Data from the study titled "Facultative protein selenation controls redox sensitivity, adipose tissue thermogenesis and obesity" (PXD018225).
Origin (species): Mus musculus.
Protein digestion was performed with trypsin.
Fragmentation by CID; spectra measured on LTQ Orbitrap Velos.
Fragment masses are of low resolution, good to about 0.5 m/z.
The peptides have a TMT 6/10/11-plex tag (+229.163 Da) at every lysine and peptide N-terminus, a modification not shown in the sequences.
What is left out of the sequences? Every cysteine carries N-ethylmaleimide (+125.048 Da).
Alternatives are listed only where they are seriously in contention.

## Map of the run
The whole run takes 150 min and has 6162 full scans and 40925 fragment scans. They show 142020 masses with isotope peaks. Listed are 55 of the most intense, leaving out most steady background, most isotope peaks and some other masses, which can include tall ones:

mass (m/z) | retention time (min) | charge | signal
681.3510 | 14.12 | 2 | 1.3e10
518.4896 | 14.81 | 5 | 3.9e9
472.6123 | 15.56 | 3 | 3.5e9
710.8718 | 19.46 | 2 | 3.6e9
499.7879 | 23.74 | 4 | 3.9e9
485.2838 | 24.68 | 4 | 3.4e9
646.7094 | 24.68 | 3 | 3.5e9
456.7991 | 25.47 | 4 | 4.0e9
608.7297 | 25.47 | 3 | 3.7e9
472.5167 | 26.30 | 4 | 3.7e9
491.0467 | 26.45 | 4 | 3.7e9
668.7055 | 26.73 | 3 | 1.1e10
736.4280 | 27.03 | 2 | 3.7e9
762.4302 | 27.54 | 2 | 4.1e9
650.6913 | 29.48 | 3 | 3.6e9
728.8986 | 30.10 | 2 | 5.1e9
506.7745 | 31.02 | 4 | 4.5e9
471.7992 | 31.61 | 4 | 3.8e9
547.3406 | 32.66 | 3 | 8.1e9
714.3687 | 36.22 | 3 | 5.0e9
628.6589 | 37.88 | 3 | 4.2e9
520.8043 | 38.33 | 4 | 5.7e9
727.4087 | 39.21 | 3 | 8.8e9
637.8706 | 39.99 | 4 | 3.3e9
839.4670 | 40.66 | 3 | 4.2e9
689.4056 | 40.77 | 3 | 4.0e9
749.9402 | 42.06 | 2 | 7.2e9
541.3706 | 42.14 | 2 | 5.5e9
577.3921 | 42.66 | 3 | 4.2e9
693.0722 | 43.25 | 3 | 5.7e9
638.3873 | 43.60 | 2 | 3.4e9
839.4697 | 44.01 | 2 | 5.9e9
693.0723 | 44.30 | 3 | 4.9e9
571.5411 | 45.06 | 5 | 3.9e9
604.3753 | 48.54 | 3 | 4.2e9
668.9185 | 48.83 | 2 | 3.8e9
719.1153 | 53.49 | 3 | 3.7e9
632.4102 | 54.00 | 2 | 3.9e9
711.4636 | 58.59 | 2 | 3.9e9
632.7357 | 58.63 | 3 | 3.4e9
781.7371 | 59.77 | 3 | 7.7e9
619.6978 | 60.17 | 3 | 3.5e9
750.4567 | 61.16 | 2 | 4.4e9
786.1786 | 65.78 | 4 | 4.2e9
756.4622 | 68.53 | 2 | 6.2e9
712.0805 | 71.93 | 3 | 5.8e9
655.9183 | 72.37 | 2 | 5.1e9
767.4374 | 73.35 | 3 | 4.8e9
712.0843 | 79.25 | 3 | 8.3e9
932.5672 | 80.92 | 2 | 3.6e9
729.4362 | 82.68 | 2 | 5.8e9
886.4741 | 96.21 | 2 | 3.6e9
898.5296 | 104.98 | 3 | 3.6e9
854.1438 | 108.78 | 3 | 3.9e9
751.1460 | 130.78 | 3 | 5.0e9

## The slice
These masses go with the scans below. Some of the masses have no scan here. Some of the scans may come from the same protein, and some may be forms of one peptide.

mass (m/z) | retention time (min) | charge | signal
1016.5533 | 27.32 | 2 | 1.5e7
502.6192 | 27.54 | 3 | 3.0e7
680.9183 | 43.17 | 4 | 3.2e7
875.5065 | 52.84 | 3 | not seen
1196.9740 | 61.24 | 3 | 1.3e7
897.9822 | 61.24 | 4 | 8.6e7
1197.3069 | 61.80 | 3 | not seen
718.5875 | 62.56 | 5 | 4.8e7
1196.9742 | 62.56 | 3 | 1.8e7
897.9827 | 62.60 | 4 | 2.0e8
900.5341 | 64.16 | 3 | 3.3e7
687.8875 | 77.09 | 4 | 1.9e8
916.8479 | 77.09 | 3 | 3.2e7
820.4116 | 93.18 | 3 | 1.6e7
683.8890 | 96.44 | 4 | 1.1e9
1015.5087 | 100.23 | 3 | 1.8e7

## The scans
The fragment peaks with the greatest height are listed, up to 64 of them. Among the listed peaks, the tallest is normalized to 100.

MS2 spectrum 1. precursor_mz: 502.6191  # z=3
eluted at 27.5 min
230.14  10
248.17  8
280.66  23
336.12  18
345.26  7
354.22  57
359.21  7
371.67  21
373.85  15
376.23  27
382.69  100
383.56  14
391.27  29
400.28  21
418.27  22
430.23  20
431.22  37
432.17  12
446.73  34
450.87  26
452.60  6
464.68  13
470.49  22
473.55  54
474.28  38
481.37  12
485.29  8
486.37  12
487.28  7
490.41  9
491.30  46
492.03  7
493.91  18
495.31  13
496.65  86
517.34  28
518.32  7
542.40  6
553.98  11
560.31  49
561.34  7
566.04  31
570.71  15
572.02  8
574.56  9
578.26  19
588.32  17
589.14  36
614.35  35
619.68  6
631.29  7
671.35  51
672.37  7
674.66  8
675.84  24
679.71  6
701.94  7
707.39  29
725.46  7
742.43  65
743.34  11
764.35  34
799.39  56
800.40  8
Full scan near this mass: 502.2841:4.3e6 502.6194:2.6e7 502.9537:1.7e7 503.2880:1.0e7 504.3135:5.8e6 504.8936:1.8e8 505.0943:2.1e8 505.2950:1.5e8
Plausible peptides: unidentified

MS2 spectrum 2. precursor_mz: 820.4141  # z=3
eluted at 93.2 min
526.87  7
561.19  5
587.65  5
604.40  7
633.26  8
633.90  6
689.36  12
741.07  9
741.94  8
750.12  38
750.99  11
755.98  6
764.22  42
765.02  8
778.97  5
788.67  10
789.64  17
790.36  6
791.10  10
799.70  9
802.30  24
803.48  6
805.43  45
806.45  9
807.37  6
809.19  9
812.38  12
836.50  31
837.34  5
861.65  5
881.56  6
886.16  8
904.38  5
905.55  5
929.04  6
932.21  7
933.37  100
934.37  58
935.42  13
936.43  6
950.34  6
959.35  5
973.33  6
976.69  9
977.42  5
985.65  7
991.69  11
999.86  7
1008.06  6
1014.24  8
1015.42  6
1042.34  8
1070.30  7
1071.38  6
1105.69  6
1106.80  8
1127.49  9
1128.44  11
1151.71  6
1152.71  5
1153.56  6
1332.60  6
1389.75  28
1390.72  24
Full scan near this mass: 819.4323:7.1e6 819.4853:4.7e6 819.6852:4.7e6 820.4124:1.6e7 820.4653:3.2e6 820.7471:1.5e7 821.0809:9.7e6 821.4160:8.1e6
Plausible peptides:
#1 FNIWGGSLS(fo)LGHPFGATGCR | 0.75
#2 FNIWGGS(fo)LSLGHPFGATGCR | 0.10
#3 none of these | 0.15
Source protein: Trifunctional enzyme subunit beta, mitochondrial (Hadhb, Q99JY0)
Matched peaks for the leading candidate:
- 561.19: y4
- 689.36: y6
- 836.50: y7
- 933.37: y8
- 1127.49: y10
- 1042.34: y19 2+
- 604.40: b3
- 790.36: b4
- 904.38: b6
- 1389.75: b11
- 764.22: b12 2+
- 812.38: b13 2+
- 886.16: b14 2+
- 991.69: b7 or b17-H2O 2+
- 837.34: y7 isotope
- 934.37: y8 isotope
- 1390.72: b11 isotope

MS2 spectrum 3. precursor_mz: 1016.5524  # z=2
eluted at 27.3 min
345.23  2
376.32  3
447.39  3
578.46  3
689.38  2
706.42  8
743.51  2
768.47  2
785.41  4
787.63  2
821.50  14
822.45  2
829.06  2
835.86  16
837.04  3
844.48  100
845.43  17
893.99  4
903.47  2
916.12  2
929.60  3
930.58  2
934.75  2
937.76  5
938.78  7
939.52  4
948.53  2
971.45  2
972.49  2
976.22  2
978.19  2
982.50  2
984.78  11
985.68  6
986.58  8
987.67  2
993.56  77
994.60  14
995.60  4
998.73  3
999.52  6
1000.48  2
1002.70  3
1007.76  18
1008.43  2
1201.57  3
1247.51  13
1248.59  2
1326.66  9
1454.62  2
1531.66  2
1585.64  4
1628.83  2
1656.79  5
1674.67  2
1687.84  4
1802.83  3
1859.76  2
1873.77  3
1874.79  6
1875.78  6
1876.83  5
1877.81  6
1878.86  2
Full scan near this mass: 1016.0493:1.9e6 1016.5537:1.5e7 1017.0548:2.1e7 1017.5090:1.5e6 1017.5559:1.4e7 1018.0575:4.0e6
Plausible peptides:
#1 DNGIRPS(fo)SLEQMAK | 0.45
#2 DNGIRPSS(fo)LEQMAK | 0.45
Source protein: Trifunctional enzyme subunit beta, mitochondrial (Hadhb, Q99JY0)
Matched peaks for the leading candidate:
- 376.32: y1
- 447.39: y2
- 578.46: y3
- 706.42: y4
- 948.53: y6
- 1247.51: y9
- 787.63: y12 2+
- 1687.84: y13
- 844.48: y13 2+
- 345.23: b1
- 785.41: b5
- 1326.66: b10
- 1454.62: b11
- 1585.64: b12
- 1656.79: b13
- 689.38: y4-NH3
- 768.47: b5-NH3
- 1628.83: a13
- 835.86: y13-H2O 2+ or y13-NH3 2+
- 1007.76: parent-H2O 2+
- 1248.59: y9 isotope

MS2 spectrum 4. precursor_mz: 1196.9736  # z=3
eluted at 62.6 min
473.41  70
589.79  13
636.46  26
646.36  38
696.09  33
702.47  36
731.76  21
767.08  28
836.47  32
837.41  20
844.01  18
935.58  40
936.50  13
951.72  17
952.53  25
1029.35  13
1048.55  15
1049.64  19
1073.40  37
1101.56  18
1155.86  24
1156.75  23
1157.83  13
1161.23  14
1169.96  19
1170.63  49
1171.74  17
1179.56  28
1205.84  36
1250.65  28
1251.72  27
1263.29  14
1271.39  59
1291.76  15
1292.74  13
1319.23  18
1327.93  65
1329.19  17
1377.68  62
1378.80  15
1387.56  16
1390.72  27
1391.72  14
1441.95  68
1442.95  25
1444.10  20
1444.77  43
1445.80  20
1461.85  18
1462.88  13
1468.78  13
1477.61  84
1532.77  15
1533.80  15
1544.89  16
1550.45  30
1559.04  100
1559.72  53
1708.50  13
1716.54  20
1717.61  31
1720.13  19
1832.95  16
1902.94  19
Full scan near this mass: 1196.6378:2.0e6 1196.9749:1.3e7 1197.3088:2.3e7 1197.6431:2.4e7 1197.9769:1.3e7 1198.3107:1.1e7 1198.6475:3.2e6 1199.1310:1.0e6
Plausible peptides:
#1 KDGGQYALVAACAAGGQGHAMIVEAYPK | 0.99
Source protein: Trifunctional enzyme subunit beta, mitochondrial (Hadhb, Q99JY0)
Matched peaks:
- 473.41: y2
- 636.46: y3
- 836.47: y5
- 935.58: y6
- 1048.55: y7
- 1179.56: y8
- 1250.65: y9
- 1444.77: y11
- 844.01: y14 2+
- 1029.35: y17 2+
- 702.47: b2
- 589.79: b7 2+
- 1291.76: b8
- 646.36: b8 2+
- 1390.72: b9
- 696.09: b9 2+
- 1461.85: b10
- 731.76: b10 2+
- 1532.77: b11
- 1902.94: b14
- 1073.40: b17 2+
- 1101.56: b18 2+
- 1169.96: b19 2+
- 1205.84: b20 2+
- 1271.39: b21 2+
- 1327.93: b22 2+
- 1377.68: b23 2+
- 1441.95: b24 2+
- 1477.61: b25 2+
- 1559.04: b26 2+
- 1161.23: b19-H2O 2+
- 767.08: b11 2+ or y20 3+
- 1387.56: y10 or y24 2+
- 837.41: y5 isotope
- 936.50: y6 isotope
- 1251.72: y9 isotope
- 1292.74: b8 isotope
- 1391.72: b9 isotope
- 1445.80: y11 isotope
- 1462.88: b10 isotope
- 1533.80: b11 isotope

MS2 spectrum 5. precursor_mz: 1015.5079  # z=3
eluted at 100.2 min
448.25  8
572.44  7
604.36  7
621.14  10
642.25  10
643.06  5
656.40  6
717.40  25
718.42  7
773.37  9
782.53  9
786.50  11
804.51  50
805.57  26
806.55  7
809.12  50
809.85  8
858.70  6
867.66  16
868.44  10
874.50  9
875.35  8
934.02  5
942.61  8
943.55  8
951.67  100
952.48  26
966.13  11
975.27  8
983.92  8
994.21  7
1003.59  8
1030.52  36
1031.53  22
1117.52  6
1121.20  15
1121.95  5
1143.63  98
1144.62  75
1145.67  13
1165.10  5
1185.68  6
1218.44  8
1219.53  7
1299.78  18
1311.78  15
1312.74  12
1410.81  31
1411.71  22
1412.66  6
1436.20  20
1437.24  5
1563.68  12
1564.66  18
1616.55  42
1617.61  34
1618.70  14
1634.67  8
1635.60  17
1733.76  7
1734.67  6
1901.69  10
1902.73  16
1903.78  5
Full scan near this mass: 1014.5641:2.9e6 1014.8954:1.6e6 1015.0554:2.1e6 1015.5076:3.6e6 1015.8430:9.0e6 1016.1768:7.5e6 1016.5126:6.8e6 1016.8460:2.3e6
Plausible peptides:
#1 LNFLSPELPAVAEFS(-h2o)TNETMGHSADR | 0.60
#2 LNFLSPELPAVAE(-h2o)FSTNETMGHSADR | 0.15
#3 LNFLSPELPAVAEFST(-h2o)NETMGHSADR | 0.10
Source protein: Trifunctional enzyme subunit beta, mitochondrial (Hadhb, Q99JY0)
Matched peaks for the leading candidate:
- 448.25: y4
- 642.25: y6
- 773.37: y7
- 874.50: y8
- 1003.59: y9
- 1117.52: y10
- 1218.44: y11
- 1563.68: y14
- 782.53: y14 2+
- 1634.67: y15
- 1733.76: y16
- 867.66: y16 2+
- 1901.69: y18
- 951.67: y18 2+
- 1121.20: y21 2+
- 604.36: b3
- 717.40: b4
- 804.51: b5
- 1030.52: b7
- 1143.63: b8
- 1311.78: b10
- 656.40: b10 2+
- 1410.81: b11
- 942.61: y18-H2O 2+
- 786.50: b5-H2O
- 643.06: y6 isotope
- 718.42: b4 isotope
- 805.57: b5 isotope
- 1031.53: b7 isotope
- 1144.62: b8 isotope
- 1219.53: y11 isotope
- 1312.74: b10 isotope
- 1411.71: b11 isotope
- 1734.67: y16 isotope

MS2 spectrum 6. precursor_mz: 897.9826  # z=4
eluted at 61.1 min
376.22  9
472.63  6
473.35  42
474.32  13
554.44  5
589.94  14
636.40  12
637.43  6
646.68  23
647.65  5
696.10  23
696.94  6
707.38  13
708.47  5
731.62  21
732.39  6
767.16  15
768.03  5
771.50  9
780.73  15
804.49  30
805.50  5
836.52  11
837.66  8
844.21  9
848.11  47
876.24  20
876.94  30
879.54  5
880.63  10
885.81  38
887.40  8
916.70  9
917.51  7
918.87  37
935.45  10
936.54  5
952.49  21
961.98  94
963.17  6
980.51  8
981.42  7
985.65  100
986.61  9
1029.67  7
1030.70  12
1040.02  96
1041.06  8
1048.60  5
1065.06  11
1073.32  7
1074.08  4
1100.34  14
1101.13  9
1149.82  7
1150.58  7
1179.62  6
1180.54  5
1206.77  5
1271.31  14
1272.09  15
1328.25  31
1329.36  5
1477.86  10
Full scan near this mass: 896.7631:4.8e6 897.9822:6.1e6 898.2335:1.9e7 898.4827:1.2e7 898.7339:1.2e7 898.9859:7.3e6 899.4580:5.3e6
Same neutral mass as scan 4, at another charge, but 2 min earlier. The peaks in common include scan 4's b21 2+, y2, y3, y5, y6, y7, y8 and y14 2+.
Plausible peptides:
#1 KDGGQYALVAACAAGGQGHAMIVEAYPK | 0.99
Source protein: Trifunctional enzyme subunit beta, mitochondrial (Hadhb, Q99JY0)
Matched peaks:
- 376.22: y1
- 473.35: y2
- 636.40: y3
- 707.38: y4
- 836.52: y5
- 935.45: y6
- 1048.60: y7
- 1179.62: y8
- 844.21: y14 2+
- 879.54: y15 2+
- 1100.34: y19 2+
- 1149.82: y20 2+
- 554.44: b6 2+
- 589.94: b7 2+
- 646.68: b8 2+
- 696.10: b9 2+
- 916.70: b13 2+
- 952.49: b14 2+
- 980.51: b15 2+
- 1073.32: b17 2+
- 780.73: b19 3+
- 1271.31: b21 2+
- 848.11: b21 3+
- 885.81: b22 3+
- 918.87: b23 3+
- 961.98: b24 3+
- 985.65: b25 3+
- 1040.02: b26 3+
- 1030.70: y7-H2O
- 731.62: b10 2+ or a3
- 767.16: b11 2+ or y20 3+
- 804.49: y21 3+ or b20 3+
- 474.32: y2 isotope
- 637.43: y3 isotope
- 708.47: y4 isotope
- 837.66: y5 isotope
- 936.54: y6 isotope
- 1180.54: y8 isotope

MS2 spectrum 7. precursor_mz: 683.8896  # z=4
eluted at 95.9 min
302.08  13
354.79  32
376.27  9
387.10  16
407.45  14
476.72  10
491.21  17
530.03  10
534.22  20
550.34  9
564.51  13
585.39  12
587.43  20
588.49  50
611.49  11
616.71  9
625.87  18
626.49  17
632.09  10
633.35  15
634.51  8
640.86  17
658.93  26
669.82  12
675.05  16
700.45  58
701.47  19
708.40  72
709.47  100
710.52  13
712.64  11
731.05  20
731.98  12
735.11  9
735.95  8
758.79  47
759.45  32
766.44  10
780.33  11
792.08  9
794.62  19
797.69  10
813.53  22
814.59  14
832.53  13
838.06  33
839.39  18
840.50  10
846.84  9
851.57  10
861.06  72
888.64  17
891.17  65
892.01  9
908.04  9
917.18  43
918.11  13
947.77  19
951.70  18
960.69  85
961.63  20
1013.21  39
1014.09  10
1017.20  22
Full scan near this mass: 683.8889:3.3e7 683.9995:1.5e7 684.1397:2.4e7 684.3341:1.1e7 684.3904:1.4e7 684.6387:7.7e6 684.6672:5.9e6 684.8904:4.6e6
Plausible peptides:
#1 IPFLLSGTSYKDLMPHDLAR | 0.99
Source protein: Trifunctional enzyme subunit beta, mitochondrial (Hadhb, Q99JY0)
Matched peaks:
- 708.40: y6
- 354.79: y6 2+
- 839.39: y7
- 794.62: y11 2+
- 838.06: y12 2+
- 888.64: y13 2+
- 917.18: y14 2+
- 960.69: y15 2+
- 1017.20: y16 2+
- 587.43: b3
- 700.45: b4
- 813.53: b5
- 891.17: b12 2+
- 947.77: b13 2+
- 1013.21: b14 2+
- 701.47: b4 isotope
- 814.59: b5 isotope
- 840.50: y7 isotope

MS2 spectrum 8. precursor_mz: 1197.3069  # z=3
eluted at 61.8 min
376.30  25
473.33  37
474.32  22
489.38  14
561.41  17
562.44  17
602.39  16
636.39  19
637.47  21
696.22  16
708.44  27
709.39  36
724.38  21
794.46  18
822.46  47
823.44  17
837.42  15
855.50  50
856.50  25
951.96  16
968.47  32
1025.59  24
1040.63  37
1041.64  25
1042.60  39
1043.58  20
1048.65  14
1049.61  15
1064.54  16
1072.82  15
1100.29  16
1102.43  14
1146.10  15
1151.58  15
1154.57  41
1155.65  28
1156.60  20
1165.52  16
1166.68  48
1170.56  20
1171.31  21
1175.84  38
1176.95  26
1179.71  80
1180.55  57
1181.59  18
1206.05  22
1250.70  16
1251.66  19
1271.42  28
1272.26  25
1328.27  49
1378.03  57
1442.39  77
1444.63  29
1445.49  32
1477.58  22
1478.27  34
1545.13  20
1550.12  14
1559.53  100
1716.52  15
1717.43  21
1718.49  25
Compared with scan 6, this peptide measures about 1.00 Da heavier. The peaks in common include that scan's b9 2+, y1, y2, y3, y7 and y8.
Plausible peptides:
#1 KDGGQYALVAACAAGGQ(deam)GHAMIVEAYPK | 0.55
#2 KDGGQ(deam)YALVAACAAGGQGHAMIVEAYPK | 0.25
#3 none of these | 0.20
Source protein: Trifunctional enzyme subunit beta, mitochondrial (Hadhb, Q99JY0), if the peptide is right
Matched peaks for the leading candidate:
- 376.30: y1
- 473.33: y2
- 636.39: y3
- 1048.65: y7
- 1179.71: y8
- 1250.70: y9
- 696.22: b9 2+
- 951.96: b14 2+
- 1102.43: b18 2+
- 1170.56: b19 2+
- 1206.05: b20 2+
- 1328.27: b22 2+
- 1378.03: b23 2+
- 1442.39: b24 2+
- 1477.58: b25 2+
- 1559.53: b26 2+
- 1444.63: y11 or y26 2+
- 1180.55: y8 isotope

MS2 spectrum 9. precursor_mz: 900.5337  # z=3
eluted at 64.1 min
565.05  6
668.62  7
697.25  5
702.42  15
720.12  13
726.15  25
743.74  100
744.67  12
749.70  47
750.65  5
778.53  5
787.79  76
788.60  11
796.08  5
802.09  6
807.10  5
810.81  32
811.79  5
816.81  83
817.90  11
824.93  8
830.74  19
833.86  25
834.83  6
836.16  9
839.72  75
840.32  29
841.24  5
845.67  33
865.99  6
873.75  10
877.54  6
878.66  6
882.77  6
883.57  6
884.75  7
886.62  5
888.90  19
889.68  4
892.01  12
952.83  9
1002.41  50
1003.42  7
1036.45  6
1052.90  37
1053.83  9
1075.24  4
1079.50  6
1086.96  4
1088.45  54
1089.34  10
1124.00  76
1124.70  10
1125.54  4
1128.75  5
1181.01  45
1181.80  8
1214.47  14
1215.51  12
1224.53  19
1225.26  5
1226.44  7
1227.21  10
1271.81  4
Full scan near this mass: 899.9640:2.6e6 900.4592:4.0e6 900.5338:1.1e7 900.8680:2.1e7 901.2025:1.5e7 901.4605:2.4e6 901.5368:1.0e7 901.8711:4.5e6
Plausible peptides:
#1 LKPAFIKPYGTVTAANSSF | 0.99
Source protein: Trifunctional enzyme subunit beta, mitochondrial (Hadhb, Q99JY0)
Matched peaks:
- 697.25: y7
- 1214.47: y12
- 1128.75: b6
- 565.05: b6 2+
- 743.74: b7 2+
- 873.75: b9 2+
- 952.83: b11 2+
- 1002.41: b12 2+
- 1052.90: b13 2+
- 702.42: b13 3+
- 1088.45: b14 2+
- 726.15: b14 3+
- 1124.00: b15 2+
- 749.70: b15 3+
- 1181.01: b16 2+
- 787.79: b16 3+
- 1224.53: b17 2+
- 816.81: b17 3+
- 845.67: b18 3+
- 1215.51: y12 isotope

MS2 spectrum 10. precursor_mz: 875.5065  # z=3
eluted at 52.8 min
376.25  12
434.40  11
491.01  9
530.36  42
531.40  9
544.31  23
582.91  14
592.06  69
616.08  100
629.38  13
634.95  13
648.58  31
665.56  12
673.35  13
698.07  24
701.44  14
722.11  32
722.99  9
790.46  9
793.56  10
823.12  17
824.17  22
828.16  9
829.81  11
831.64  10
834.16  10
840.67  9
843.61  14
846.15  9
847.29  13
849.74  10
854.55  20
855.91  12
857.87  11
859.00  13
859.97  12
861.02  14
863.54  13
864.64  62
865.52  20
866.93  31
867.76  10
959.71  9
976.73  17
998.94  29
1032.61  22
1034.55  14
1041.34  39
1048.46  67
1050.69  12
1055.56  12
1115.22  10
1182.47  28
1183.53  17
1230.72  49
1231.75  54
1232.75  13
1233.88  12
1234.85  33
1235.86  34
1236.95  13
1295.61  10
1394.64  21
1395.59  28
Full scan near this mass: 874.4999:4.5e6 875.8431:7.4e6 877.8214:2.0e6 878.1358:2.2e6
Plausible peptides:
#1 AQDEGHLSDIVPFKVPGK | 0.99
Source protein: Trifunctional enzyme subunit beta, mitochondrial (Hadhb, Q99JY0)
Matched peaks:
- 376.25: y1
- 530.36: y3
- 629.38: y4
- 1230.72: y7
- 616.08: y7 2+
- 665.56: y8 2+
- 722.11: y9 2+
- 823.12: y11 2+
- 976.73: y14 2+
- 1041.34: y15 2+
- 544.31: b3
- 673.35: b4
- 434.40: b6 2+
- 491.01: b7 2+
- 1182.47: b9
- 592.06: b9 2+
- 1295.61: b10
- 648.58: b10 2+
- 1394.64: b11
- 698.07: b11 2+
- 998.94: b14 2+
- 1048.46: b15 2+
- 582.91: b9-H2O 2+
- 531.40: y3 isotope
- 1183.53: b9 isotope

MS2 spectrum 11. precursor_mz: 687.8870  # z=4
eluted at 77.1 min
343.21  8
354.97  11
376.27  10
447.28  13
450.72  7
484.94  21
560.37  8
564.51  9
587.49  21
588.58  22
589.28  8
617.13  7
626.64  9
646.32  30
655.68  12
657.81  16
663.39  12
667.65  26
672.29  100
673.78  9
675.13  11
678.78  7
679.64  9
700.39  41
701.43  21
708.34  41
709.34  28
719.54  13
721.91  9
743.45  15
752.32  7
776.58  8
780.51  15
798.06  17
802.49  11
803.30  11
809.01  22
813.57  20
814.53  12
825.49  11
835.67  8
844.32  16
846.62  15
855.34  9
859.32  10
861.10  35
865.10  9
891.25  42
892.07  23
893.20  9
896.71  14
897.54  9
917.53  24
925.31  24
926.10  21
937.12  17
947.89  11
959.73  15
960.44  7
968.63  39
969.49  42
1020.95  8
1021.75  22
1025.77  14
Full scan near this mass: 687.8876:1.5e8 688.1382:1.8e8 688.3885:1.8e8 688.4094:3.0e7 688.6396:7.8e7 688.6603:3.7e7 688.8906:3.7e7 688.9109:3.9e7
Relative to scan 7, this peptide measures about 15.99 Da heavier. Shared peaks include scan 7's b3, b4, b5, b12 2+, b13 2+ and y6. Moved by the same mass, divided by the ion's charge: that scan's b14 2+ to 1020.95, y7 to 855.34, y11 2+ to 802.49, y13 2+ to 896.71, y14 2+ to 925.31.
Plausible peptides:
#1 IPFLLSGTSYKDLM(ox)PHDLAR | 0.99
Source protein: Trifunctional enzyme subunit beta, mitochondrial (Hadhb, Q99JY0)
Matched peaks:
- 708.34: y6
- 855.34: y7
- 484.94: y8 2+
- 802.49: y11 2+
- 896.71: y13 2+
- 925.31: y14 2+
- 617.13: y14 3+
- 343.21: b1
- 587.49: b3
- 700.39: b4
- 813.57: b5
- 891.25: b12 2+
- 947.89: b13 2+
- 1020.95: b14 2+
- 968.63: y8 or y15 2+
- 701.43: b4 isotope
- 814.53: b5 isotope

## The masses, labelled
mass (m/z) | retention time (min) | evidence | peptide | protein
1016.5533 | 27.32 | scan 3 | DNGIRPS(fo)SLEQMAK (site uncertain) | Hadhb
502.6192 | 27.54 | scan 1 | unknown | -
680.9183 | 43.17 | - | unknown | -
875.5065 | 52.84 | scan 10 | AQDEGHLSDIVPFKVPGK | Hadhb
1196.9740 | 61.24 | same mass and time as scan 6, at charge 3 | KDGGQYALVAACAAGGQGHAMIVEAYPK | Hadhb
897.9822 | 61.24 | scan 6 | KDGGQYALVAACAAGGQGHAMIVEAYPK | Hadhb
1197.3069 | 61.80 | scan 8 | KDGGQYALVAACAAGGQ(deam)GHAMIVEAYPK (uncertain) | Hadhb, if the peptide is right
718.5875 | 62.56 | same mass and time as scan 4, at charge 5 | KDGGQYALVAACAAGGQGHAMIVEAYPK | Hadhb
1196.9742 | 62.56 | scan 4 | KDGGQYALVAACAAGGQGHAMIVEAYPK | Hadhb
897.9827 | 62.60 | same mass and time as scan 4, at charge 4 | KDGGQYALVAACAAGGQGHAMIVEAYPK | Hadhb
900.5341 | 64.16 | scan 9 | LKPAFIKPYGTVTAANSSF | Hadhb
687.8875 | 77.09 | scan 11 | IPFLLSGTSYKDLM(ox)PHDLAR | Hadhb
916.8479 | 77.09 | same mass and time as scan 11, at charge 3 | IPFLLSGTSYKDLM(ox)PHDLAR | Hadhb
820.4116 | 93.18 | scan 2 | FNIWGGSLS(fo)LGHPFGATGCR (site uncertain) | Hadhb
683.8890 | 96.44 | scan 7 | IPFLLSGTSYKDLMPHDLAR | Hadhb
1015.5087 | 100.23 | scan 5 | LNFLSPELPAVAEFS(-h2o)TNETMGHSADR (site uncertain) | Hadhb

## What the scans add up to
- Scans 2, 3, 4, 5, 6, 7, 9, 10 and 11: 7 peptides of Trifunctional enzyme subunit beta, mitochondrial (Hadhb, Q99JY0). These scans cover residues 63-82, 205-230, 256-273, 279-311, 418-437 and 448-475 of its 475 residues. Scan 8 may belong here too.